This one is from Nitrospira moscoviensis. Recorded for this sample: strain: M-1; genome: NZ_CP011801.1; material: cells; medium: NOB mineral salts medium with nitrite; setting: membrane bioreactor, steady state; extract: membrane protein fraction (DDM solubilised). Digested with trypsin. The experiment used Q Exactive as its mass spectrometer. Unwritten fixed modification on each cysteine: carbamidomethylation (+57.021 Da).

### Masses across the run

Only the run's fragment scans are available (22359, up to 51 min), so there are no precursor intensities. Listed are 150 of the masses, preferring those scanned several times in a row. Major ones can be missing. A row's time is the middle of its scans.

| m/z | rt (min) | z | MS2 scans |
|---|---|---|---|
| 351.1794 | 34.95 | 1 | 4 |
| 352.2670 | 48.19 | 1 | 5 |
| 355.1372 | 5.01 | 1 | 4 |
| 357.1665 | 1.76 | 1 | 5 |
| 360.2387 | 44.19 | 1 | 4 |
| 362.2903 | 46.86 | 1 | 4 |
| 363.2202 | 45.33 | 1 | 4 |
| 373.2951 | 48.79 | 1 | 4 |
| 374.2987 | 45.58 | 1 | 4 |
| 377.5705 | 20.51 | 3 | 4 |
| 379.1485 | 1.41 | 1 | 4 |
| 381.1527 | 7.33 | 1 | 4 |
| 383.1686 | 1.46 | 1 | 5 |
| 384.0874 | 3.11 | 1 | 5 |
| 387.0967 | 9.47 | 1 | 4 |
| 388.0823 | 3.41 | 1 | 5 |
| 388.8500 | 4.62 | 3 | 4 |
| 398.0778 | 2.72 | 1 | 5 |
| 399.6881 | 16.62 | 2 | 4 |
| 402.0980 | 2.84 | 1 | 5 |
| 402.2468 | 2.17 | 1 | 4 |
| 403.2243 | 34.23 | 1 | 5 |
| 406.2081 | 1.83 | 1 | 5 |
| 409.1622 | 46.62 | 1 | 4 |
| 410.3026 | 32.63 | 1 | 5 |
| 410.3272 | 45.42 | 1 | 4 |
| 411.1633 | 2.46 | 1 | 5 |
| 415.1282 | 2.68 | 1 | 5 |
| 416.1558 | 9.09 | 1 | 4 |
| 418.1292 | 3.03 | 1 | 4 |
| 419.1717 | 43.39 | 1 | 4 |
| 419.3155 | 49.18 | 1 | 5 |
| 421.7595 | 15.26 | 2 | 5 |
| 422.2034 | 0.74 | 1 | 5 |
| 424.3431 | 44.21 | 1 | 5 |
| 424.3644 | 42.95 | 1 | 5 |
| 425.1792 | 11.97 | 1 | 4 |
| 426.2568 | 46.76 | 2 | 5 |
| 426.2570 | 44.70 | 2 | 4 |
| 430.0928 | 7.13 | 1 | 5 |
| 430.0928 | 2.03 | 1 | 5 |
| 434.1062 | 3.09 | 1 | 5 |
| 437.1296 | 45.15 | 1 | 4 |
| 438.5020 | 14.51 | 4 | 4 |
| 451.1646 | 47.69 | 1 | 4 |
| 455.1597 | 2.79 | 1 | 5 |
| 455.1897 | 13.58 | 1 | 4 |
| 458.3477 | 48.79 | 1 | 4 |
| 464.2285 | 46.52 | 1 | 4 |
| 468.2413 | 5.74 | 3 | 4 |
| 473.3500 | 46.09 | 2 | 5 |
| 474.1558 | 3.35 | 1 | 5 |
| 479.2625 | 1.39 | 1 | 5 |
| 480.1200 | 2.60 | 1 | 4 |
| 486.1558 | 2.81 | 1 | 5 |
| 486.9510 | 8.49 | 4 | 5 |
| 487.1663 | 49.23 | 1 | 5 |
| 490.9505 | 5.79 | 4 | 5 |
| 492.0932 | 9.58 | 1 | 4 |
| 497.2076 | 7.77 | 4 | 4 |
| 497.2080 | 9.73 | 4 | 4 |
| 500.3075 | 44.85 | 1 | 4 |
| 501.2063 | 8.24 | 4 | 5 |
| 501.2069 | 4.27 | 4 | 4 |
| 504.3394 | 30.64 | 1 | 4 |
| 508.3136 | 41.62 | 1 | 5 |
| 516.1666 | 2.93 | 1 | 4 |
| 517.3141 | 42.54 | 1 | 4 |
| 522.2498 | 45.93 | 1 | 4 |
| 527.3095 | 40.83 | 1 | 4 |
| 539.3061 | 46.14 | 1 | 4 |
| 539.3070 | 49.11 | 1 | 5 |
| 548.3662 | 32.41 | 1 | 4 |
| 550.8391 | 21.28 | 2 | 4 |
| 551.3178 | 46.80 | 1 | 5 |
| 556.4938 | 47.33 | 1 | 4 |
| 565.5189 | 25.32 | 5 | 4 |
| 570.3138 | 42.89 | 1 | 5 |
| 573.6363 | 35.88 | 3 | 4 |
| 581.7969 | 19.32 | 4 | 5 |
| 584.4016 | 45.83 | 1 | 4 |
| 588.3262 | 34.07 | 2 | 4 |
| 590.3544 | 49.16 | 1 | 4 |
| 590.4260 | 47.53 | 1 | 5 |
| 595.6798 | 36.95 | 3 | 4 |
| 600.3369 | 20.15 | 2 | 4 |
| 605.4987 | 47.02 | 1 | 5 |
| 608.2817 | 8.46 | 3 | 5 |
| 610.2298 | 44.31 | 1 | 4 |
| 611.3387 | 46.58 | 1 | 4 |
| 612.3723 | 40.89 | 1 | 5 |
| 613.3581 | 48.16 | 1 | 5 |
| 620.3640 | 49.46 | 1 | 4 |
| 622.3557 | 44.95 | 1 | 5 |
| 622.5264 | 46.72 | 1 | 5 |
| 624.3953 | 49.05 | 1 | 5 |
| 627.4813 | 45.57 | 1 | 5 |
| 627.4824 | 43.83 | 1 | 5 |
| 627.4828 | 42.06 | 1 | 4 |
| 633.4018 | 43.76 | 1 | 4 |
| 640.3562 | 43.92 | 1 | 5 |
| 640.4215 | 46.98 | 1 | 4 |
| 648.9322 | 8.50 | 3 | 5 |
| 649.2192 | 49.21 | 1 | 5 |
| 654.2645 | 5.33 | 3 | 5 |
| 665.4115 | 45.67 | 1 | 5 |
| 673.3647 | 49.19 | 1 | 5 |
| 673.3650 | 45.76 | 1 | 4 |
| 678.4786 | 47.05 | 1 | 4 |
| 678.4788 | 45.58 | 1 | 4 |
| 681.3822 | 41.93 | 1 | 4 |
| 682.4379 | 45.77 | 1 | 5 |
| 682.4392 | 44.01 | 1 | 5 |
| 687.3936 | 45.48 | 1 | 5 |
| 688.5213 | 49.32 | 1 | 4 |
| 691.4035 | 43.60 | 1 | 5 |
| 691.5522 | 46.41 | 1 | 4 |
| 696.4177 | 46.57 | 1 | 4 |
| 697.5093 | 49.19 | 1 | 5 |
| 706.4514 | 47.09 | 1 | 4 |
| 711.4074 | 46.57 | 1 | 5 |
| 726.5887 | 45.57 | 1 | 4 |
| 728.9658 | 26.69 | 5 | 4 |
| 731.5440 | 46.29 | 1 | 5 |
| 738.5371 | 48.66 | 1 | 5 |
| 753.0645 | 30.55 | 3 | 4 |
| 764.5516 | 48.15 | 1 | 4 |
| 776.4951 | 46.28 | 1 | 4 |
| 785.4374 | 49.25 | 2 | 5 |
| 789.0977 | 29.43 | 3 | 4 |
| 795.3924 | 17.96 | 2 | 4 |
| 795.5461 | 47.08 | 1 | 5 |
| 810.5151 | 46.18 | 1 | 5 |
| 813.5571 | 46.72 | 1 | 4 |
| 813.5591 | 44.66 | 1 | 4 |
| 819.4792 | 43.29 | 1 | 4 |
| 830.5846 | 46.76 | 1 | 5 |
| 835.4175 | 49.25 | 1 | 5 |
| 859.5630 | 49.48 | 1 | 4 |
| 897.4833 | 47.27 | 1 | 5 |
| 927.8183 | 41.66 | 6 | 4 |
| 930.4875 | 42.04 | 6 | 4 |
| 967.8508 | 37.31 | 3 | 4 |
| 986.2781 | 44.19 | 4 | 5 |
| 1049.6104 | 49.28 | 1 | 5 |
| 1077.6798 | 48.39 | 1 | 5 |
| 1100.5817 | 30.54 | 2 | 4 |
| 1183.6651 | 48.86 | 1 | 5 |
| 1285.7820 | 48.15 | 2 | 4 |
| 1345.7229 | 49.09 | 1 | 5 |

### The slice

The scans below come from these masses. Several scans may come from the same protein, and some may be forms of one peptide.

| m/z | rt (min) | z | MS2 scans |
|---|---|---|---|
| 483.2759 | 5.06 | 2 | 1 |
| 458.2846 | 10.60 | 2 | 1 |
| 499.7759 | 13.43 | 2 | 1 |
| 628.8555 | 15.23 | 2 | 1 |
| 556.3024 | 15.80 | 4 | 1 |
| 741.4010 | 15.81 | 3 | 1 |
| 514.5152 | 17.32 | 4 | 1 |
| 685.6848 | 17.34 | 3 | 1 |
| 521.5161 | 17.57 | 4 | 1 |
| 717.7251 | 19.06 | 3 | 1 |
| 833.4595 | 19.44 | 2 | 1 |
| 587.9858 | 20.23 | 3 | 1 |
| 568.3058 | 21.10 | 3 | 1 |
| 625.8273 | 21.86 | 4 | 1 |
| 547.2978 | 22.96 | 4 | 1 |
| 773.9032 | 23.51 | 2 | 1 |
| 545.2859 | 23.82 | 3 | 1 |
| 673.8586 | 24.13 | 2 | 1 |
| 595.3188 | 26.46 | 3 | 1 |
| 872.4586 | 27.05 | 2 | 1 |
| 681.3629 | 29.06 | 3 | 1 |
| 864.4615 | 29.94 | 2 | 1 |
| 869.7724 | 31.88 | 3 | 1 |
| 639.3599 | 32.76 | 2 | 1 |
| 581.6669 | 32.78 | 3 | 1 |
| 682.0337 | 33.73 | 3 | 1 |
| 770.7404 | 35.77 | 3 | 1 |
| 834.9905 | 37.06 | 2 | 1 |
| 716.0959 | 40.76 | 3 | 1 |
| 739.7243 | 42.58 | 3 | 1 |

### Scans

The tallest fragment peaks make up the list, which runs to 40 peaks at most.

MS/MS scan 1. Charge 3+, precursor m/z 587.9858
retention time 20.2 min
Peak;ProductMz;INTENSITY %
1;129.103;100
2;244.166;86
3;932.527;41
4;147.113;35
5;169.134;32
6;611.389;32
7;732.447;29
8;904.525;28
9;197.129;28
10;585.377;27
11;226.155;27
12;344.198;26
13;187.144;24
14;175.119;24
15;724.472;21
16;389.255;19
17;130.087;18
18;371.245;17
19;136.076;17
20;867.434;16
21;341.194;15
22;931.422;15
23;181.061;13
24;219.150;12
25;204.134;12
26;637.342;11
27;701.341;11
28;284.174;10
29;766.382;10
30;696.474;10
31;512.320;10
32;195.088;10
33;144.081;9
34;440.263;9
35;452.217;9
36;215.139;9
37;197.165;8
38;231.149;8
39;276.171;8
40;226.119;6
Fragment ions: 147.113 [y1 +K], 284.174 [y2 +H], 341.194 [y3 +G], 440.263 [y4 +V], 701.341 [y6 +NM[Oxidation]], 276.171 [b2 +KF], 389.255 [b3 +I], 585.377 [b5 +PV], 732.447 [b6 +F], 129.103 [y1-H2O], 130.087 [y1-NH3], 637.342 [y6-CH4SO], 766.382 [y7-CH4SO], 867.434 [y8-CH4SO], 371.245 [b3-H2O], 344.198 [internal PVF]
ID: KFIPVFVTENM[Oxidation]VGHK (prob. 0.99)
Protein: Small ribosomal subunit protein uS19 (rpsS, A0A0K2G9L0)

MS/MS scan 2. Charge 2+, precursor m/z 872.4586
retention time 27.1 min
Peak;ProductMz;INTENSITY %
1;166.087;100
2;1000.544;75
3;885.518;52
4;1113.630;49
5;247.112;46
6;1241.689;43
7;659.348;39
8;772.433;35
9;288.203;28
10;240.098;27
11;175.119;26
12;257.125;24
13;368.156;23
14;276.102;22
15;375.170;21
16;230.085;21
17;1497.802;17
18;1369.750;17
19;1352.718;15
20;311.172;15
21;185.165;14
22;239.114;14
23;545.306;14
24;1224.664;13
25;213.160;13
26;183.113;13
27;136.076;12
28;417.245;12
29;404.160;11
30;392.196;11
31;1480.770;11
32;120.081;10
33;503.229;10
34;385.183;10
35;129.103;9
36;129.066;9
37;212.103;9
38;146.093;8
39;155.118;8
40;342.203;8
Fragment ions: 175.119 [y1 +R], 288.203 [y2 +L], 417.245 [y3 +E], 545.306 [y4 +Q], 659.348 [y5 +N], 772.433 [y6 +L], 885.518 [y7 +L], 1000.544 [y8 +D], 1113.630 [y9 +I], 1241.689 [y10 +Q], 1369.750 [y11 +Q], 1497.802 [y12 +Q], 247.112 [b2 +VM[Oxidation]], 375.170 [b3 +Q], 503.229 [b4 +Q], 1224.664 [y10-NH3], 1352.718 [y11-NH3], 1480.770 [y12-NH3], 183.113 [b2-CH4SO], 311.172 [b3-CH4SO], 257.125 [internal QQ], 276.102 [internal M[Oxidation]Q], 342.203 [internal IDL], 385.183 [internal QQQ], 404.160 [internal M[Oxidation]QQ]
ID: VM[Oxidation]QQQIDLLNQELR (prob. 0.99)
Protein: Lipoprotein (NITMOv2_3711, A0A0K2GGL1)

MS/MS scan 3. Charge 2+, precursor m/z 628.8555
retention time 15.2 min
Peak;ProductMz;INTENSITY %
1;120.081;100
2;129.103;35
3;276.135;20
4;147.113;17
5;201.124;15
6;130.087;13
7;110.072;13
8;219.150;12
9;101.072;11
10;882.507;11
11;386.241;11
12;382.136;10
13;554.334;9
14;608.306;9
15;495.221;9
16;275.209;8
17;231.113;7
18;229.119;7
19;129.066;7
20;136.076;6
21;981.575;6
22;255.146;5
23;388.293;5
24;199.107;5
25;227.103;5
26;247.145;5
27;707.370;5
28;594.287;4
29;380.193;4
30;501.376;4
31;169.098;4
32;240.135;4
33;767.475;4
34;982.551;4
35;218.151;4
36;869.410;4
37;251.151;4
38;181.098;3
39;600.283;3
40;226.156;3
Fragment ions: 147.113 [y1 +K], 275.209 [y2 +K], 388.293 [y3 +L], 501.376 [y4 +L], 767.475 [y6 +EH], 882.507 [y7 +D], 981.575 [y8 +V], 129.066 [b2 +GA], 276.135 [b3 +F], 869.410 [b8], 129.103 [y1-H2O], 130.087 [y1-NH3], 101.072 [a2], 219.150 [internal FV-CO], 247.145 [internal FV], 251.151 [internal HL], 380.193 [internal EHL], 382.136 [internal DEH], 495.221 [internal DEHL], 110.072 [immonium H], 120.081 [immonium F]
ID: GAFVDEHLLKK (prob. 0.99)
Protein: Small ribosomal subunit protein uS19 (rpsS, A0A0K2G9L0)

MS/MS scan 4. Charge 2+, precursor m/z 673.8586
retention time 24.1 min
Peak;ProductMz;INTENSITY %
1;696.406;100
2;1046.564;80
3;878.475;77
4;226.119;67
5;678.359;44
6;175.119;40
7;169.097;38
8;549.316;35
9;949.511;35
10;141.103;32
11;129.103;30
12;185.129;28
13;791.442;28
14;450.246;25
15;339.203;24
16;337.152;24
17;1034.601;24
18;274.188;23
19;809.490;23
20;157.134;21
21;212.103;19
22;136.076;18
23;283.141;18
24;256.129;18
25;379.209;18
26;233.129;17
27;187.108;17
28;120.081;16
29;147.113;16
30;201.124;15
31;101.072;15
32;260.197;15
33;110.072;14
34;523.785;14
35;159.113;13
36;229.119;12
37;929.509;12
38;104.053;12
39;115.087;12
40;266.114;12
Fragment ions: 175.119 [y1 +R], 379.209 [y3 +GF], 450.246 [y4 +A], 549.316 [y5 +V], 678.359 [y6 +E], 791.442 [y7 +L], 878.475 [y8 +S], 949.511 [y9 +A], 1046.564 [y10 +P], 523.785 [y10^2], 187.108 [b2 +VS], 169.097 [b2-H2O], 283.141 [b3-H2O], 159.113 [a2], 201.124 [internal SL], 212.103 [internal NP], 229.119 [internal EV], 256.129 [internal PAS], 120.081 [immonium F]
ID: VSNPASLEVAGFR (prob. 0.99)
Protein: Lipoprotein (NITMOv2_3711, A0A0K2GGL1)

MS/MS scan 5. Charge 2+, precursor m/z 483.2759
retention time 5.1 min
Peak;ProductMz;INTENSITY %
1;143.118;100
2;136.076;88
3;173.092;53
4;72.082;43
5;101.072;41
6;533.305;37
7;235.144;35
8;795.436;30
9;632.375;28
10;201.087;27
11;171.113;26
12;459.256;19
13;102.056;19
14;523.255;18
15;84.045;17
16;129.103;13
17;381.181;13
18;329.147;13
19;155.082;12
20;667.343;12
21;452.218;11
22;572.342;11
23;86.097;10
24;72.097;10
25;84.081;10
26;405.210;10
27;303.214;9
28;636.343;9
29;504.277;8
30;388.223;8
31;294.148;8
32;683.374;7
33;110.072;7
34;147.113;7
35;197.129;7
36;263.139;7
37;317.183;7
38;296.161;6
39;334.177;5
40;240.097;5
Fragment ions: 147.113 [y1 +K], 303.214 [y2 +R], 533.305 [y4 +TE], 632.375 [y5 +V], 795.436 [y6 +Y], 171.113 [b2 +AV], 334.177 [b3 +Y], 129.103 [y1-H2O], 143.118 [a2], 235.144 [internal VY-CO], 263.139 [internal VY], 72.082 [immonium V], 84.045 [immonium E-H2O], 84.081 [immonium K-NH3], 102.056 [immonium E], 136.076 [immonium Y]
ID: AVYVTERK (prob. 0.99)
Protein: Lipoprotein (NITMOv2_3711, A0A0K2GGL1)

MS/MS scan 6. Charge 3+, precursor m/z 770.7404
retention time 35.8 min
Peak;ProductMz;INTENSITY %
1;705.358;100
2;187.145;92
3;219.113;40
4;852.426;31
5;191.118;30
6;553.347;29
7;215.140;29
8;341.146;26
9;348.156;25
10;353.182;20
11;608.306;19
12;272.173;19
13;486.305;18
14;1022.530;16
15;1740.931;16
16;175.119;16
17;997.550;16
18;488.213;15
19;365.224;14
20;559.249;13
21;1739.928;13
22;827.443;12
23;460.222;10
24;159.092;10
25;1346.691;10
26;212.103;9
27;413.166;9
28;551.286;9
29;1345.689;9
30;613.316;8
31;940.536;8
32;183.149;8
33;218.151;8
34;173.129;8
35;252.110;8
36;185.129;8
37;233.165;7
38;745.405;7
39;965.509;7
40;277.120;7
Fragment ions: 218.151 [y2 +AK], 365.224 [y3 +F], 551.286 [y5 +GE], 608.306 [y6 +G], 705.358 [y7 +P], 353.182 [y7^2], 852.426 [y8 +F], 965.509 [y9 +L], 1022.530 [y10 +G], 215.140 [b2 +TL], 827.443 [b7], 940.536 [b8 +I], 997.550 [b9 +G], 1345.689 [b12 +YQG], 187.145 [a2], 191.118 [internal FA-CO], 212.103 [internal PGG], 219.113 [internal FA], 252.110 [internal HN], 277.120 [internal EF], 341.146 [internal PGGE], 348.156 [internal EFA], 488.213 [internal PGGEF], 559.249 [internal PGGEFA], 1346.691 [b12+i]
ID: TLFTIHNIGYQGLFPGGEFAK (prob. 0.99)
Protein: Glycogen synthase (glgA, A0A0K2GFS6)

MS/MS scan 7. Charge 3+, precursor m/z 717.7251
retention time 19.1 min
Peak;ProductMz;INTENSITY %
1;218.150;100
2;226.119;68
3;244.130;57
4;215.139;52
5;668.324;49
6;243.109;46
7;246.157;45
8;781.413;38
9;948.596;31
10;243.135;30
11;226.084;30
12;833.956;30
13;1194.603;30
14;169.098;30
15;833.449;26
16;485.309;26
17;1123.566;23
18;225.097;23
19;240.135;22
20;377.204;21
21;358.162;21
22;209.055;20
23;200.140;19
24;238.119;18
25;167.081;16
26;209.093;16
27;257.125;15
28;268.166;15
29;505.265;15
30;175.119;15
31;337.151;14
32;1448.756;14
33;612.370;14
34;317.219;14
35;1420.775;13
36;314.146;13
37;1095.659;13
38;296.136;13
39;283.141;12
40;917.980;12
Fragment ions: 218.150 [y2 +AK], 317.219 [y3 +V], 485.309 [y5 +PA], 948.596 [y9], 1095.659 [y10 +F], 612.370 [y11^2 +Q], 833.449 [y16^2], 243.135 [b2 +IE], 358.162 [b3 +D], 917.980 [b17^2], 200.140 [y2-H2O], 215.139 [a2], 257.125 [internal GAQ], 268.166 [internal PAV], 833.956 [y16^2+i]
ID: IEDKGAQADQFPRPLPAVAK (prob. 0.90)
Protein: Lipoprotein (NITMOv2_3711, A0A0K2GGL1)

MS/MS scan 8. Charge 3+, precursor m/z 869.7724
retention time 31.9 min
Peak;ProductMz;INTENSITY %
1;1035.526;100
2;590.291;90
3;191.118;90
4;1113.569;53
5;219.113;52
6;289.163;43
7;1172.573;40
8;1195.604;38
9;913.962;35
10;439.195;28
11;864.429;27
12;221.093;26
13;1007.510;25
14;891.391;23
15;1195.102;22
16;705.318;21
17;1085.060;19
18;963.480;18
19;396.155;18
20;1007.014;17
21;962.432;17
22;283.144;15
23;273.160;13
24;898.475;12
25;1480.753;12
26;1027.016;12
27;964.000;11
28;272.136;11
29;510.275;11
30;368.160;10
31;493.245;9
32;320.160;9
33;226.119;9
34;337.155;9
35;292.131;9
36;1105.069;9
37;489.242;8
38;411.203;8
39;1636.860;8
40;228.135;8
Fragment ions: 289.163 [y2 +NR], 489.242 [y4 +AE], 590.291 [y5 +T], 705.318 [y6 +D], 891.391 [y7 +W], 962.432 [y8 +A], 1172.573 [y10 +PL], 864.429 [y15^2], 913.962 [y16^2 +V], 1007.014 [y18^2 +SV], 1035.526 [y19^2 +G], 1085.060 [y20^2 +V], 1113.569 [y21^2 +G], 1195.102 [y22^2 +Y], 219.113 [b2 +AF], 439.195 [b4 +YG], 272.136 [y2-NH3], 1027.016 [y19-NH3^2], 191.118 [a2], 411.203 [a4], 221.093 [internal YG], 320.160 [internal YGV], 368.160 [internal FYG], 1007.510 [y18^2+i], 1195.604 [y22^2+i]
ID: AFYGVGSVVGVRNEPLAWDTAENR (prob. 0.99)
Protein: Lipoprotein (NITMOv2_3178, A0A0K2GG27)

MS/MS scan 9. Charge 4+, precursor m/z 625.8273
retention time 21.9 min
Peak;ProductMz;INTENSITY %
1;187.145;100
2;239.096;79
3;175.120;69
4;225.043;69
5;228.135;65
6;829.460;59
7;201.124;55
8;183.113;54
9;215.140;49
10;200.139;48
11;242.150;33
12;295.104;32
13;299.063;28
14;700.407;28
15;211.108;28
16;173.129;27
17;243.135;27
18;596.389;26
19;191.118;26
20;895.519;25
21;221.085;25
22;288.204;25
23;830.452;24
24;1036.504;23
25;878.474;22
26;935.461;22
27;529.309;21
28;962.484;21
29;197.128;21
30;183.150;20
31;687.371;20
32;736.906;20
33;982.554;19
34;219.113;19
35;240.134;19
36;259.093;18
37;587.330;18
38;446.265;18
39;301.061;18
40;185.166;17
Fragment ions: 175.120 [y1 +R], 587.330 [y5], 700.407 [y6 +L], 829.460 [y7 +E], 228.135 [b2 +LN], 211.108 [b2-NH3], 200.139 [a2]
ID: LNLEEM[Oxidation]KNNLEQAKELNAQVR (prob. 0.90)
Protein: Lipoprotein (NITMOv2_3178, A0A0K2GG27)

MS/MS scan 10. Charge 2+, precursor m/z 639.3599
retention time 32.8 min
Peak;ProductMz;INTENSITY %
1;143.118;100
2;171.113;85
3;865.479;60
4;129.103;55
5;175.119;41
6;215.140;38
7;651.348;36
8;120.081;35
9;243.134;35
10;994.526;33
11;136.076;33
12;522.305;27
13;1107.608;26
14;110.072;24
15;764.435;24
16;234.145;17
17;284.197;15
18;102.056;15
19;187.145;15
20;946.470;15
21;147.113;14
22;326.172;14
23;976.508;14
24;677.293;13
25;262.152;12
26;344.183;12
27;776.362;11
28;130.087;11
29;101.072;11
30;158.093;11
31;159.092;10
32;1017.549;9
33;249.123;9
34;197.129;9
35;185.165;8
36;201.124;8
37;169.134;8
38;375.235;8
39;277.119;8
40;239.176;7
Fragment ions: 175.119 [y1 +R], 262.152 [y2 +S], 375.235 [y3 +L], 522.305 [y4 +F], 651.348 [y5 +E], 764.435 [y6 +I], 865.479 [y7 +T], 994.526 [y8 +E], 1107.608 [y9 +L], 171.113 [b2 +AV], 284.197 [b3 +L], 158.093 [y1-NH3], 976.508 [y8-H2O], 143.118 [a2], 187.145 [internal TI-CO], 197.129 [internal TI-H2O], 201.124 [internal LS], 215.140 [internal TI], 243.134 [internal LE], 249.123 [internal EF-CO], 277.119 [internal EF], 326.172 [internal LET-H2O], 344.183 [internal LET], 102.056 [immonium E], 120.081 [immonium F]
ID: AVLETIEFLSR (prob. 0.99)
Protein: Glycogen synthase (glgA, A0A0K2GFS6)

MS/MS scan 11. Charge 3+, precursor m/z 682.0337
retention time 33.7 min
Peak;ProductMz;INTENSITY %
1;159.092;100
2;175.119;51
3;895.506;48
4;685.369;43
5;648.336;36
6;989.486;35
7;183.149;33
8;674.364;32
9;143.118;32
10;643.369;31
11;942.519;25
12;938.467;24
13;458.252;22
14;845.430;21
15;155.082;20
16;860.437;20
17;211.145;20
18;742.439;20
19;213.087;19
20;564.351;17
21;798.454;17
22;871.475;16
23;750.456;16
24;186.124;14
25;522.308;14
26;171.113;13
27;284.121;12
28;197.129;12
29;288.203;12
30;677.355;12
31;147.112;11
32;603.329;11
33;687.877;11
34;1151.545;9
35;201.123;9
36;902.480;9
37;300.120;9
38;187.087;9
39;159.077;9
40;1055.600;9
Fragment ions: 175.119 [y1 +R], 458.252 [y3 +PW], 643.369 [y5 +GK], 742.439 [y6 +V], 871.475 [y7 +E], 942.519 [y8 +A], 1055.600 [y9 +I], 603.329 [b5], 674.364 [b6 +A], 860.437 [b7 +W], 989.486 [b8 +E], 677.355 [y11-NH3^2], 186.124 [internal GK], 159.092 [immonium W]
ID: RFDIAAWEIAEVGKPWR (prob. 0.99)
Protein: Bifunctional protein PutA (putA, A0A0K2GCA8)

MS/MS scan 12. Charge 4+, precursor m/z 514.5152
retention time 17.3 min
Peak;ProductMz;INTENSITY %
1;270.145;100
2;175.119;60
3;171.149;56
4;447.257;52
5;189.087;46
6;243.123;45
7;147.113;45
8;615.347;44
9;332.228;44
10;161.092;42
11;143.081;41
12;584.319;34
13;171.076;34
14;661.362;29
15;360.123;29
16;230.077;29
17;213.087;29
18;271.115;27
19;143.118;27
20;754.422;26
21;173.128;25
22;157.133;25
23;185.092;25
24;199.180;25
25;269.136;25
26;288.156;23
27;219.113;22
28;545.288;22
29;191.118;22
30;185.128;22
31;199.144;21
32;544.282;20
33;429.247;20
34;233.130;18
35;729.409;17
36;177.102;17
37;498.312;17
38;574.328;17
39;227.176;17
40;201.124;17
Fragment ions: 147.113 [y1 +K], 332.228 [y3 +GK], 447.257 [y4 +N[Deamidated]], 584.319 [y5 +H], 754.422 [y7 +AV], 189.087 [b2 +ST], 288.156 [b3 +V], 429.247 [y4-H2O], 171.076 [b2-H2O], 270.145 [b3-H2O], 161.092 [a2], 360.123 [internal PDM[Oxidation]]
ID: STVVPDM[Oxidation]IGHTFAVHN[Deamidated]GKK (prob. 0.90)
Protein: Small ribosomal subunit protein uS19 (rpsS, A0A0K2G9L0)

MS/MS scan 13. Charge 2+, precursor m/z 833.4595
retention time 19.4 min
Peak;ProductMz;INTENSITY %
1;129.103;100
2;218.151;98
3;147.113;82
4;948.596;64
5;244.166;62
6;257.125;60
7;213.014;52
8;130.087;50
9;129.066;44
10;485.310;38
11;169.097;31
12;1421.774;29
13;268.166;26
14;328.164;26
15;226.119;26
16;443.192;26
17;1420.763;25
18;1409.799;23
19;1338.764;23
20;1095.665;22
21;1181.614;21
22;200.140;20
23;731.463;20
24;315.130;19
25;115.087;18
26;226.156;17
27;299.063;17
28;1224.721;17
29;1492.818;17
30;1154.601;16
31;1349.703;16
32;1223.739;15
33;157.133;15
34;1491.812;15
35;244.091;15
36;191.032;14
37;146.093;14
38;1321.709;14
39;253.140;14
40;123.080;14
Relative to scan 7, the neutral mass is about 485.25 Da lighter. The peaks in common include that scan's y2, y5, y9 and y10.
Fragment ions: 147.113 [y1 +K], 218.151 [y2 +A], 485.310 [y5 +PAV], 948.596 [y9], 1095.665 [y10 +F], 1223.739 [y11 +Q], 1338.764 [y12 +D], 1409.799 [y13 +A], 129.066 [b2 +GA], 257.125 [b3 +Q], 328.164 [b4 +A], 443.192 [b5 +D], 1181.614 [b11], 1349.703 [b13 +PA], 129.103 [y1-H2O], 130.087 [y1-NH3], 200.140 [y2-H2O], 1321.709 [a13], 169.097 [internal PA], 268.166 [internal PAV], 315.130 [internal QAD]
ID: GAQADQFPRPLPAVAK (prob. 0.99)
Protein: Lipoprotein (NITMOv2_3711, A0A0K2GGL1)

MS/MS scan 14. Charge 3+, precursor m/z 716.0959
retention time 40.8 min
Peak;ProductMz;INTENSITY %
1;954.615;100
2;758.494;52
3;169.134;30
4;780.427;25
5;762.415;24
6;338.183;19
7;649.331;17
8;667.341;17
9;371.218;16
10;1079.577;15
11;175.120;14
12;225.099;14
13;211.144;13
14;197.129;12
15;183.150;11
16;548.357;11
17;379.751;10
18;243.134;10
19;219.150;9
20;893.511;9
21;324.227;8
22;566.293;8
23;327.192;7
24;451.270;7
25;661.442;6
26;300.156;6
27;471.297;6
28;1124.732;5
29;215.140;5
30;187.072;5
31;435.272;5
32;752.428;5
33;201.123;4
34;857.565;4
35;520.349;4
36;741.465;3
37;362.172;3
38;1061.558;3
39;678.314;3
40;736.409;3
Fragment ions: 175.120 [y1 +R], 435.272 [y3 +FI], 548.357 [y4 +I], 661.442 [y5 +L], 758.494 [y6 +P], 379.751 [y6^2], 857.565 [y7 +V], 954.615 [y8 +P], 1124.732 [y10 +GL], 225.099 [b2 +SH], 338.183 [b3 +L], 451.270 [b4 +L], 566.293 [b5 +D], 667.341 [b6 +T], 780.427 [b7 +I], 893.511 [b8 +L], 1079.577 [b10 +EG], 741.465 [y6-NH3], 649.331 [b6-H2O], 762.415 [b7-H2O], 1061.558 [b10-H2O], 752.428 [a7], 169.134 [internal PV-CO], 183.150 [internal LP-CO], 187.072 [internal EG], 197.129 [internal PV], 211.144 [internal LP], 215.140 [internal TI], 243.134 [internal LE], 300.156 [internal LEG], 324.227 [internal PLI], 471.297 [internal PLIF], 520.349 [internal PVPLI]
ID: SHLLDTILEGLPVPLIFIR (prob. 0.99)
Protein: GmrSD restriction endonucleases N-terminal domain-containing protein (NITMOv2_1306, A0A0K2GA33)

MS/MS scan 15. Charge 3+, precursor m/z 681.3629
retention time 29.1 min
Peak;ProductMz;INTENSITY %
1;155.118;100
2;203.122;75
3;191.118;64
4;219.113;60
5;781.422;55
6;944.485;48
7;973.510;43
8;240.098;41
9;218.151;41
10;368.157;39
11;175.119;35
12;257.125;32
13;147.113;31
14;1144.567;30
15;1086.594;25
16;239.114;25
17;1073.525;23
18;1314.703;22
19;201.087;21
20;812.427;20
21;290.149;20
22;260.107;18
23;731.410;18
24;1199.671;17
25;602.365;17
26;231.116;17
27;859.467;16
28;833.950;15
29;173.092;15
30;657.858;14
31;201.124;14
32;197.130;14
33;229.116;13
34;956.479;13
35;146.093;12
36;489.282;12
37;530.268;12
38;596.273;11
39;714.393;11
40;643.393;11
Fragment ions: 147.113 [y1 +K], 218.151 [y2 +A], 489.282 [y4 +RD], 602.365 [y5 +L], 731.410 [y6 +E], 859.467 [y7 +Q], 973.510 [y8 +N], 1086.594 [y9 +L], 1199.671 [y10 +L], 1314.703 [y11 +D], 657.858 [y11^2], 714.393 [y12^2 +I], 231.116 [b2 +VM], 956.479 [b8], 201.124 [y2-NH3], 833.950 [y14-NH3^2], 203.122 [a2]
ID: VMQQQIDLLNQELRDAK (prob. 0.99)
Protein: Lipoprotein (NITMOv2_3711, A0A0K2GGL1)
Likely interfering peptide: AFAEYGSFTTLR (2+, m/z 681.84): 175.119 [y1], 219.113 [b2], 290.149 [b3], 781.422 [y7], 944.485 [y8], 1073.525 [y9], 1144.567 [y10]

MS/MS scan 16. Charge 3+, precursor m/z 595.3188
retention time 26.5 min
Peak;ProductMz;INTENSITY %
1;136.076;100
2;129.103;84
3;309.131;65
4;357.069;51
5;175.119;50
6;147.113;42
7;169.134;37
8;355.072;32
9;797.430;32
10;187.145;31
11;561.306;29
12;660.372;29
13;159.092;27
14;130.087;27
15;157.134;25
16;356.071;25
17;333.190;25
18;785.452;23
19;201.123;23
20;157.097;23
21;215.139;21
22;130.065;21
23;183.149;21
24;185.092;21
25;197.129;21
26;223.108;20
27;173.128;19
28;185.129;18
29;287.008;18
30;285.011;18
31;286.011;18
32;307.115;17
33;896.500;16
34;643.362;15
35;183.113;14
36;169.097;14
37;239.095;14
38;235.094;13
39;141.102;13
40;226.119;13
Fragment ions: 175.119 [y1 +R], 333.190 [y3 +AS], 561.306 [y5 +LD], 660.372 [y6 +V], 797.430 [y7 +H], 896.500 [y8 +V], 185.129 [b2 +IA], 157.134 [a2], 136.076 [immonium Y]
ID: IAPSYEAGVVHVLDASR (prob. 0.90)
Protein: Methionine synthase (metH, A0A0K2GCU2)

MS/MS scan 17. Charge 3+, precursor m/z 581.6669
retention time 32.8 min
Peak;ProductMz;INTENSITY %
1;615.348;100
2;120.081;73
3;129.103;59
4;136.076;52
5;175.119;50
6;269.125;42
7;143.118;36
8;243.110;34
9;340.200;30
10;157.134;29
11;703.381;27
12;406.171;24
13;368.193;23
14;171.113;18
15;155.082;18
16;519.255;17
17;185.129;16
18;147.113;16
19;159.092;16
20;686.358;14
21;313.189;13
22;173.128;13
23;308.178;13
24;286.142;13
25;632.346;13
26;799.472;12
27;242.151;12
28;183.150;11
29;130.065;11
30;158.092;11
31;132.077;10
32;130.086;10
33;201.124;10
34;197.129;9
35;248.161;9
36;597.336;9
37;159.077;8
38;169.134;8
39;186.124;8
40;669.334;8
Fragment ions: 147.113 [y1 +K], 248.161 [y2 +T], 615.348 [y6], 308.178 [y6^2], 799.472 [y8 +AL], 243.110 [b2 +NQ], 406.171 [b3 +Y], 519.255 [b4 +L], 632.346 [b5 +I], 703.381 [b6 +A], 129.103 [y1-H2O], 130.086 [y1-NH3], 597.336 [y6-H2O], 686.358 [b6-NH3], 269.125 [internal PGN], 313.189 [internal ALQ], 368.193 [internal PGNV], 136.076 [immonium Y]
ID: NQYLIALQALPGNVTK (prob. 0.99)
Protein: Lipoprotein (NITMOv2_3711, A0A0K2GGL1)

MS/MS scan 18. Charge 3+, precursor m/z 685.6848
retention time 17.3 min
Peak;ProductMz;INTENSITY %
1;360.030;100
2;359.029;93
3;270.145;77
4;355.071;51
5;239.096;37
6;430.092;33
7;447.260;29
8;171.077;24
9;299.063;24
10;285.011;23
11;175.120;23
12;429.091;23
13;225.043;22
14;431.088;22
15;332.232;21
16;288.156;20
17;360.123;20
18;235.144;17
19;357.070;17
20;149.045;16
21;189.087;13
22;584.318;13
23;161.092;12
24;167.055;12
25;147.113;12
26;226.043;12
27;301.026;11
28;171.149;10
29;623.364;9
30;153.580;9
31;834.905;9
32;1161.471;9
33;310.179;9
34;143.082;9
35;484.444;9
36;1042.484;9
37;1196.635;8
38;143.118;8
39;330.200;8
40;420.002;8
Same neutral mass as scan 12, at another charge and at about the same time. Recurring here: that scan's b2, b3, y1, y3, y4 and y5.
Fragment ions: 147.113 [y1 +K], 332.232 [y3 +GK], 447.260 [y4 +N[Deamidated]], 584.318 [y5 +H], 1196.635 [y11], 834.905 [y15^2], 189.087 [b2 +ST], 288.156 [b3 +V], 171.077 [b2-H2O], 270.145 [b3-H2O], 161.092 [a2], 360.123 [internal PDM[Oxidation]]
ID: STVVPDM[Oxidation]IGHTFAVHN[Deamidated]GKK (prob. 0.90)
Protein: Small ribosomal subunit protein uS19 (rpsS, A0A0K2G9L0)

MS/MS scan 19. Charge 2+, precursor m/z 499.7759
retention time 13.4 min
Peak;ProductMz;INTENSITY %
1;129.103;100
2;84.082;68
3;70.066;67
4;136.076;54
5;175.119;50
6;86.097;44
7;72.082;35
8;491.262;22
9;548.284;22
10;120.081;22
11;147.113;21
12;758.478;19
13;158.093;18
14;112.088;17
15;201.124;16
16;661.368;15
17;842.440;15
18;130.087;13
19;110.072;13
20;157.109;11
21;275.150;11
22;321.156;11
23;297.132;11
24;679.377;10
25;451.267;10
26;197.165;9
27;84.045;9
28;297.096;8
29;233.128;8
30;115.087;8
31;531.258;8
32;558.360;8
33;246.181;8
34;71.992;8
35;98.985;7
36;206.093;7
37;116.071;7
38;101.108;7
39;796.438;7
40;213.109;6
Fragment ions: 175.119 [y1 +R], 451.267 [y3 +LY], 679.377 [y5 +VE], 842.440 [y6 +Y], 548.284 [b4], 661.368 [b5 +L], 157.109 [y1-H2O], 158.093 [y1-NH3], 321.156 [y2-NH3], 531.258 [b4-NH3], 491.262 [precursor-NH3^2], 72.082 [immonium V], 84.045 [immonium E-H2O], 86.097 [immonium L/I], 112.088 [immonium R-NH3], 136.076 [immonium Y]
ID: RYVELYR (prob. 0.99)
Protein: Glycogen synthase (glgA, A0A0K2GFS6)

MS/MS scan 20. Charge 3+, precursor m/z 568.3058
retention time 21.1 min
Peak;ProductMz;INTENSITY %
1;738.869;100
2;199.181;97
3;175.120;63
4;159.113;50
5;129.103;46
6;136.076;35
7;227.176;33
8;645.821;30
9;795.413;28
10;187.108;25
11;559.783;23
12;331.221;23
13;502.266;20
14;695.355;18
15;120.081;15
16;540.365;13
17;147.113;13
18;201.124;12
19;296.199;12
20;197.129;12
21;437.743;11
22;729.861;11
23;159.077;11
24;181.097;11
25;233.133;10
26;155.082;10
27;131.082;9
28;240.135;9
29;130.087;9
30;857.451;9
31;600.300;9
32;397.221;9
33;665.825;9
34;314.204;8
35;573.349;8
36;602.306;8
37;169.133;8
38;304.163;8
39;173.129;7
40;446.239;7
Fragment ions: 175.120 [y1 +R], 331.221 [y2 +R], 573.349 [y4 +IE], 437.743 [y7^2 +TAE], 502.266 [y8^2 +E], 602.306 [y10^2 +AE], 645.821 [y11^2 +S], 695.355 [y12^2 +V], 738.869 [y13^2 +S], 795.413 [y14^2 +L], 227.176 [b2 +IL], 857.451 [y7-NH3], 729.861 [y13-H2O^2], 296.199 [b3-H2O], 199.181 [a2], 131.082 [internal SA-CO], 159.077 [internal SA], 159.113 [internal SV-CO], 173.129 [internal LS-CO], 187.108 [internal SV], 201.124 [internal LS]
ID: ILSVSAEETAEIERR (prob. 0.99)
Protein: Lipoprotein (NITMOv2_3711, A0A0K2GGL1)

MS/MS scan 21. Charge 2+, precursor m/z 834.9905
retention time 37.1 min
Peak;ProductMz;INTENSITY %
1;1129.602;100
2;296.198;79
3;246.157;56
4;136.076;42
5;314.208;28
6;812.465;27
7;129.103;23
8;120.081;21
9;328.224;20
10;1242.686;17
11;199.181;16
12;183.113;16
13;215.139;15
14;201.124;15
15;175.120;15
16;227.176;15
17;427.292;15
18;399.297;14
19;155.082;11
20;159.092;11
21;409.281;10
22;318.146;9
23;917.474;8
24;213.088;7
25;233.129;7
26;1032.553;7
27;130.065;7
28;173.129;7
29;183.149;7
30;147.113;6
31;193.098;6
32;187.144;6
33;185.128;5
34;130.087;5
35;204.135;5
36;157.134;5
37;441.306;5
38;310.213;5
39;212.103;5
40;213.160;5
Fragment ions: 175.120 [y1 +R], 246.157 [y2 +A], 812.465 [y8], 1032.553 [y10 +GY], 1129.602 [y11 +P], 1242.686 [y12 +L], 201.124 [b2 +VT], 314.208 [b3 +L], 427.292 [b4 +I], 183.113 [b2-H2O], 296.198 [b3-H2O], 409.281 [b4-H2O], 173.129 [a2], 399.297 [a4], 155.082 [internal PG], 157.134 [internal LA-CO], 185.128 [internal LA], 187.144 [internal TL-CO], 199.181 [internal LI-CO], 215.139 [internal TL], 227.176 [internal LI], 310.213 [internal TLI-H2O], 318.146 [internal PGY], 328.224 [internal TLI], 441.306 [internal TLIL], 136.076 [immonium Y]
ID: VTLILPGYPGLLADAR (prob. 0.99)
Protein: Glycogen synthase (glgA, A0A0K2GFS6)

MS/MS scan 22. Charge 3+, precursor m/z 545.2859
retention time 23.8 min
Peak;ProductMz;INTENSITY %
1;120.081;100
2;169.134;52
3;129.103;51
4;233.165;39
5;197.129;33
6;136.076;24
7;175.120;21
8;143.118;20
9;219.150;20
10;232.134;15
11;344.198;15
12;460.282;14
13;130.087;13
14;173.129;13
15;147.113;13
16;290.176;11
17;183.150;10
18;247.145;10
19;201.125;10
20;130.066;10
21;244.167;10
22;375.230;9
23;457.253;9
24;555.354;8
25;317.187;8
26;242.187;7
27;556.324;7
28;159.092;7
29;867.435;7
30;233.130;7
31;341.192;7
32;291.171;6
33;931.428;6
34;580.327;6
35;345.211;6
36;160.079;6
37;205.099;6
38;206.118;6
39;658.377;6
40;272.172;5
Fragment ions: 147.113 [y1 +K], 341.192 [y3 +GH], 931.428 [y8], 129.103 [y1-H2O], 130.087 [y1-NH3], 867.435 [y8-CH4SO], 233.165 [a2], 344.198 [internal PVF], 120.081 [immonium F]
ID: FIPVFVTENM[Oxidation]VGHK (prob. 0.60)
Protein: Small ribosomal subunit protein uS19 (rpsS, A0A0K2G9L0), if the peptide is right

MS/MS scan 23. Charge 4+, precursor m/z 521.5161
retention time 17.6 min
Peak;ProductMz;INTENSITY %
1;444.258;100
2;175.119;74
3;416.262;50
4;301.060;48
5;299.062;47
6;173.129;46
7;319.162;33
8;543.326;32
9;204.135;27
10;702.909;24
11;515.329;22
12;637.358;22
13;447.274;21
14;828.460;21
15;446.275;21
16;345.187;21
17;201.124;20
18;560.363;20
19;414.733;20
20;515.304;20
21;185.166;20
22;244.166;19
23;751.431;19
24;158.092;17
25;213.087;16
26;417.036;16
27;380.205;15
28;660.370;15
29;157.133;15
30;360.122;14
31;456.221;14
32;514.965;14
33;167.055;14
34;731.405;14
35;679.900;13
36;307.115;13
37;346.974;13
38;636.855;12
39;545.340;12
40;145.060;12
Fragment ions: 204.135 [y2 +GK], 319.162 [y3 +N[Deamidated]], 456.221 [y4 +H], 345.187 [b3 +RST], 444.258 [b4 +V], 543.326 [b5 +V], 416.262 [a4], 515.329 [a5], 360.122 [internal PDM[Oxidation]]
ID: RSTVVPDM[Oxidation]IGHTFAVHN[Deamidated]GK (prob. 0.75)
Protein: Small ribosomal subunit protein uS19 (rpsS, A0A0K2G9L0), if the peptide is right

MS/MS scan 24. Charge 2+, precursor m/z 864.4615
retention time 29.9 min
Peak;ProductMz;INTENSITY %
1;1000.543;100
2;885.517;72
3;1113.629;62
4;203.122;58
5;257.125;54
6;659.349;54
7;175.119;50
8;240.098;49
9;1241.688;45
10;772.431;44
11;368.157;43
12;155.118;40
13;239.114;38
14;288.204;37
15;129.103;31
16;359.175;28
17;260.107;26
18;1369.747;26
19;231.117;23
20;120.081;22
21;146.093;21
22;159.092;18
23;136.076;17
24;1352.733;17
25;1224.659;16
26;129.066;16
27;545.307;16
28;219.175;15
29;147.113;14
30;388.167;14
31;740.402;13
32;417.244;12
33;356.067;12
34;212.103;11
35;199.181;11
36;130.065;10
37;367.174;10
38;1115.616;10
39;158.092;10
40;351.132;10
Compared with scan 2, this peptide measures about 15.99 Da lighter. The peaks in common include that scan's y4, y5, y6, y7, y8, y9, y10 and y11. Moved by the same mass: scan 2's b2 to 231.117, b3 to 359.175.
Fragment ions: 175.119 [y1 +R], 288.204 [y2 +L], 417.244 [y3 +E], 545.307 [y4 +Q], 659.349 [y5 +N], 772.431 [y6 +L], 885.517 [y7 +L], 1000.543 [y8 +D], 1113.629 [y9 +I], 1241.688 [y10 +Q], 1369.747 [y11 +Q], 231.117 [b2 +VM], 359.175 [b3 +Q], 158.092 [y1-NH3], 1224.659 [y10-NH3], 740.402 [y12-H2O^2], 203.122 [a2], 257.125 [internal QQ], 260.107 [internal MQ], 388.167 [internal MQQ]
ID: VMQQQIDLLNQELR (prob. 0.99)
Protein: Lipoprotein (NITMOv2_3711, A0A0K2GGL1)

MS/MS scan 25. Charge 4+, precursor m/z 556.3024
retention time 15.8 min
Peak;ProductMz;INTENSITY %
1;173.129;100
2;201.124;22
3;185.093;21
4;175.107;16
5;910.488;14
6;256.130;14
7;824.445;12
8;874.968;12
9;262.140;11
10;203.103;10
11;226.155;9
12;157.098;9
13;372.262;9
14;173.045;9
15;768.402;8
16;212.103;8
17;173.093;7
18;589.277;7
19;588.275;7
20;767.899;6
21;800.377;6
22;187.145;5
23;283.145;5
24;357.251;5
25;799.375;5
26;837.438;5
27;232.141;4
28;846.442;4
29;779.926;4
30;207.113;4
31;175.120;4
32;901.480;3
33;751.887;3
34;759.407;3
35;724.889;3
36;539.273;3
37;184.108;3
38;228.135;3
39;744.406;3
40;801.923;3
Fragment ions: 262.140 [y2 +DK], 767.899 [y13^2], 824.445 [y14^2 +L], 874.968 [y15^2 +T], 910.488 [y16^2 +A], 201.124 [b2 +TV], 901.480 [y16-H2O^2], 173.129 [a2], 157.098 [internal GV], 173.093 [internal TA], 175.107 [internal TT-CO], 185.093 [internal TT-H2O], 203.103 [internal TT], 768.402 [y13^2+i]
ID: TVTTATLSGVRPVDRYKDDK (prob. 0.90)
Protein: Lipoprotein (NITMOv2_3178, A0A0K2GG27)

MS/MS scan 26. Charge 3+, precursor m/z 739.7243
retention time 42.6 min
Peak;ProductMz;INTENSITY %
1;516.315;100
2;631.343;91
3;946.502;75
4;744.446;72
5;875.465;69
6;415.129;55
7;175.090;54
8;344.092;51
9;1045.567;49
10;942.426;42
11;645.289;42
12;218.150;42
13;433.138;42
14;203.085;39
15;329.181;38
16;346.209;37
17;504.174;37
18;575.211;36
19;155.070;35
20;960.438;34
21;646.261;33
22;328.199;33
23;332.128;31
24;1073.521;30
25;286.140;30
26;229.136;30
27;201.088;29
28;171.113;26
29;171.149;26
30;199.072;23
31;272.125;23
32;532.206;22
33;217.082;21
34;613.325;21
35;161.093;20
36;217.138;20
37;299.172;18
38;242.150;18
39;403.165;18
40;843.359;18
Fragment ions: 218.150 [y2 +AK], 346.209 [y3 +Q], 516.315 [y5 +GL], 631.343 [y6 +D], 875.465 [y8 +ML], 946.502 [y9 +A], 1045.567 [y10 +V], 203.085 [b2 +MA], 332.128 [b3 +E], 403.165 [b4 +A], 532.206 [b5 +E], 645.289 [b6 +L], 960.438 [b9 +VSE], 1073.521 [b10 +L], 328.199 [y3-H2O], 329.181 [y3-NH3], 613.325 [y6-H2O], 942.426 [b9-H2O], 175.090 [a2], 171.113 [internal VA], 199.072 [internal SE-H2O], 201.088 [internal AE], 217.082 [internal SE], 242.150 [internal LQ], 272.125 [internal AEA], 286.140 [internal LDG], 299.172 [internal GLQ]
ID: MAEAELVSELVVAMLDGLQAK (prob. 0.99)
Protein: GmrSD restriction endonucleases N-terminal domain-containing protein (NITMOv2_1306, A0A0K2GA33)

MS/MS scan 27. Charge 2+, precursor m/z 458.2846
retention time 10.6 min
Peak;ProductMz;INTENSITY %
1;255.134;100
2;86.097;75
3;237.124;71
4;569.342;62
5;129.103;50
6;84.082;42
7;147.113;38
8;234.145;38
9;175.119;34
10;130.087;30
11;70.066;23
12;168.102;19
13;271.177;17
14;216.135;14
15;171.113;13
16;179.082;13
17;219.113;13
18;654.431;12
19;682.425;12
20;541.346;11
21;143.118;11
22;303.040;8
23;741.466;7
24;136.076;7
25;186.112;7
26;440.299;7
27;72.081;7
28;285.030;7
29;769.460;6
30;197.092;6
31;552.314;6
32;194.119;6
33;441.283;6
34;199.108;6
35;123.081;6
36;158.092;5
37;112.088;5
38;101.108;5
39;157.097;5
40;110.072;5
Fragment ions: 147.113 [y1 +K], 234.145 [y2 +S], 440.299 [b4], 569.342 [b5 +E], 682.425 [b6 +I], 769.460 [b7 +S], 129.103 [y1-H2O], 130.087 [y1-NH3], 216.135 [y2-H2O], 552.314 [b5-NH3], 541.346 [a5], 654.431 [a6], 741.466 [a7], 84.082 [immonium K-NH3], 86.097 [immonium L/I], 101.108 [immonium K], 112.088 [immonium R-NH3]
ID: RLIGEISK (prob. 0.99)
Protein: Lipoprotein (NITMOv2_3711, A0A0K2GGL1)

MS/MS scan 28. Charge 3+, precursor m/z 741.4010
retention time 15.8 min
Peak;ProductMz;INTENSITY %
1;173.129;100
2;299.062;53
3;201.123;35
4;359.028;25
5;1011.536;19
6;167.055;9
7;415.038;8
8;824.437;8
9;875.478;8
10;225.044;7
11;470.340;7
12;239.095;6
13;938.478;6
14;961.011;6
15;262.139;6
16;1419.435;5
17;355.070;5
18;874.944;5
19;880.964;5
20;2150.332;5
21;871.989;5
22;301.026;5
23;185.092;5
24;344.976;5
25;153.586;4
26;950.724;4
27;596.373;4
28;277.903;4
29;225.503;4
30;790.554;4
Fragment ions: 262.139 [y2 +DK], 961.011 [y17^2], 1011.536 [y18^2 +T], 201.123 [b2 +TV], 173.129 [a2]
ID: TVTTATLSGVRPVDRYKDDK (prob. 0.60)
Protein: Lipoprotein (NITMOv2_3178, A0A0K2GG27), if the peptide is right

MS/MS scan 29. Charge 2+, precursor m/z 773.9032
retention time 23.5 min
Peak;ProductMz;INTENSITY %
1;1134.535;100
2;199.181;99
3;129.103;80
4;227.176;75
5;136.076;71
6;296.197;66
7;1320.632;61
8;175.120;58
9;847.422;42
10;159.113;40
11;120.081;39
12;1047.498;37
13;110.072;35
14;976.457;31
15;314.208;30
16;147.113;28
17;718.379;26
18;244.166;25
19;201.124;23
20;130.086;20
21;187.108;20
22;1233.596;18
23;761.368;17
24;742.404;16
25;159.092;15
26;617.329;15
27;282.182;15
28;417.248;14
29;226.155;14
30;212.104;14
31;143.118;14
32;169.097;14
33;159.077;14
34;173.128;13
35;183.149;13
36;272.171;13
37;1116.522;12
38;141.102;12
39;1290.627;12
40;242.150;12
Compared with scan 20, the neutral mass is about 156.10 Da lighter. Recurring here: that scan's b2 and y1. Shifted by that mass: scan 20's y4 to 417.248 (y3 here).
Fragment ions: 175.120 [y1 +R], 417.248 [y3 +IE], 617.329 [y5 +AE], 718.379 [y6 +T], 847.422 [y7 +E], 976.457 [y8 +E], 1047.498 [y9 +A], 1134.535 [y10 +S], 1233.596 [y11 +V], 1320.632 [y12 +S], 227.176 [b2 +IL], 314.208 [b3 +S], 1116.522 [y10-H2O], 296.197 [b3-H2O], 199.181 [a2], 159.077 [internal SA], 159.113 [internal SV-CO], 169.097 [internal SV-H2O], 173.128 [internal LS-CO], 187.108 [internal SV], 201.124 [internal LS]
ID: ILSVSAEETAEIER (prob. 0.99)
Protein: Lipoprotein (NITMOv2_3711, A0A0K2GGL1)

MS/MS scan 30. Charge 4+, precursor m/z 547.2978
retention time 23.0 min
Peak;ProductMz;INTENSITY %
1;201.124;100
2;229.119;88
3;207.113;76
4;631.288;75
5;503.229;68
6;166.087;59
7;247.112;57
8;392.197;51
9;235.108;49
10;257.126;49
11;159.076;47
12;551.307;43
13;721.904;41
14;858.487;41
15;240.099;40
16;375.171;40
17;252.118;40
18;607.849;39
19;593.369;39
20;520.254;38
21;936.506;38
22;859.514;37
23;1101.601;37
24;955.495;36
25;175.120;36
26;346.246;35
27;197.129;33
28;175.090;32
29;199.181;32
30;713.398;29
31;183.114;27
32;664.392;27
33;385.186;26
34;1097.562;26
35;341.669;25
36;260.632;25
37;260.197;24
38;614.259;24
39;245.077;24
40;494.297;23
Against scan 2, the neutral mass is about 442.26 Da heavier. The peaks in common include scan 2's b2, b3 and b4. Moved by the same mass: that scan's y5 to 1101.601 (y9 here).
Fragment ions: 346.246 [y3 +AKK], 1101.601 [y9], 551.307 [y9^2], 607.849 [y10^2 +L], 664.392 [y11^2 +L], 721.904 [y12^2 +D], 247.112 [b2 +VM[Oxidation]], 375.171 [b3 +Q], 503.229 [b4 +Q], 631.288 [b5 +Q], 713.398 [y12-NH3^2], 183.114 [b2-CH4SO], 614.259 [b5-NH3], 385.186 [internal QQQ]
ID: VM[Oxidation]QQQIDLLNQELRDAKK (prob. 0.99)
Protein: Lipoprotein (NITMOv2_3711, A0A0K2GGL1)

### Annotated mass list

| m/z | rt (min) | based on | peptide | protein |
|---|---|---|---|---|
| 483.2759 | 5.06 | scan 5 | AVYVTERK | Lipoprotein (A0A0K2GGL1) |
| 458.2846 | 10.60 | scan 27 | RLIGEISK | Lipoprotein (A0A0K2GGL1) |
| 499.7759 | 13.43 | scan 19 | RYVELYR | glgA |
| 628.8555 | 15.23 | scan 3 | GAFVDEHLLKK | rpsS |
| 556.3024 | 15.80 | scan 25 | TVTTATLSGVRPVDRYKDDK | Lipoprotein (A0A0K2GG27) |
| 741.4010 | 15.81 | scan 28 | TVTTATLSGVRPVDRYKDDK (uncertain) | Lipoprotein (A0A0K2GG27), if the peptide is right |
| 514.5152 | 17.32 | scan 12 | STVVPDM[Oxidation]IGHTFAVHN[Deamidated]GKK | rpsS |
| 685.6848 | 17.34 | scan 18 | STVVPDM[Oxidation]IGHTFAVHN[Deamidated]GKK | rpsS |
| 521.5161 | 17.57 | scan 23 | RSTVVPDM[Oxidation]IGHTFAVHN[Deamidated]GK (uncertain) | rpsS, if the peptide is right |
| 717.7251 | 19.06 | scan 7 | IEDKGAQADQFPRPLPAVAK | Lipoprotein (A0A0K2GGL1) |
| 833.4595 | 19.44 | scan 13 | GAQADQFPRPLPAVAK | Lipoprotein (A0A0K2GGL1) |
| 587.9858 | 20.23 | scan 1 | KFIPVFVTENM[Oxidation]VGHK | rpsS |
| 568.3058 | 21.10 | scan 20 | ILSVSAEETAEIERR | Lipoprotein (A0A0K2GGL1) |
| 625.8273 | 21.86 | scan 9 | LNLEEM[Oxidation]KNNLEQAKELNAQVR | Lipoprotein (A0A0K2GG27) |
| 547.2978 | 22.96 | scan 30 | VM[Oxidation]QQQIDLLNQELRDAKK | Lipoprotein (A0A0K2GGL1) |
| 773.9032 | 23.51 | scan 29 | ILSVSAEETAEIER | Lipoprotein (A0A0K2GGL1) |
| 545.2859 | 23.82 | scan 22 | FIPVFVTENM[Oxidation]VGHK (uncertain) | rpsS, if the peptide is right |
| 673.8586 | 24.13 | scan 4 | VSNPASLEVAGFR | Lipoprotein (A0A0K2GGL1) |
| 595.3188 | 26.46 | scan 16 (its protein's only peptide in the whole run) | IAPSYEAGVVHVLDASR | metH (rests on one peptide) |
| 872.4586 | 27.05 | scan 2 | VM[Oxidation]QQQIDLLNQELR | Lipoprotein (A0A0K2GGL1) |
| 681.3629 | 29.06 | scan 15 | VMQQQIDLLNQELRDAK | Lipoprotein (A0A0K2GGL1) |
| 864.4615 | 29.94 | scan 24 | VMQQQIDLLNQELR | Lipoprotein (A0A0K2GGL1) |
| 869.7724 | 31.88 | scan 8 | AFYGVGSVVGVRNEPLAWDTAENR | Lipoprotein (A0A0K2GG27) |
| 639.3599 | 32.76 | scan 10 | AVLETIEFLSR | glgA |
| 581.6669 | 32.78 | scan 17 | NQYLIALQALPGNVTK | Lipoprotein (A0A0K2GGL1) |
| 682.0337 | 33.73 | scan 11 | RFDIAAWEIAEVGKPWR | putA |
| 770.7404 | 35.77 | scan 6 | TLFTIHNIGYQGLFPGGEFAK | glgA |
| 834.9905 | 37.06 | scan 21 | VTLILPGYPGLLADAR | glgA |
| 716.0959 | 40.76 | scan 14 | SHLLDTILEGLPVPLIFIR | GmrSD restriction endonucleases N-terminal domain-containing protein (A0A0K2GA33) |
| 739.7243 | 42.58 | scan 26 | MAEAELVSELVVAMLDGLQAK | GmrSD restriction endonucleases N-terminal domain-containing protein (A0A0K2GA33) |

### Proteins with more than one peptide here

- Scans 1, 3, 12 and 18: 3 peptides of Small ribosomal subunit protein uS19 (rpsS, A0A0K2G9L0). These scans cover residues 8-18 and 38-70 of its 95 residues. Scans 22 and 23 may belong here too.
- Scans 2, 4, 5, 7, 13, 15, 17, 20, 24, 27, 29 and 30: 11 peptides of Lipoprotein (NITMOv2_3711, A0A0K2GGL1). These scans cover residues 68-85, 129-148, 171-207 and 223-244 of its 252 residues.
- Scans 6, 10, 19 and 21: 4 peptides of Glycogen synthase (glgA, A0A0K2GFS6). These scans cover residues 46-61, 130-140, 176-196 and 485-491 of its 493 residues.
- Scans 8, 9 and 25: 3 peptides of Lipoprotein (NITMOv2_3178, A0A0K2GG27). These scans cover residues 48-71, 115-134 and 144-164 of its 188 residues. Scan 28 may belong here too.
- Scans 14 and 26: 2 peptides of GmrSD restriction endonucleases N-terminal domain-containing protein (NITMOv2_1306, A0A0K2GA33). These scans cover residues 41-59 and 197-217 of its 352 residues.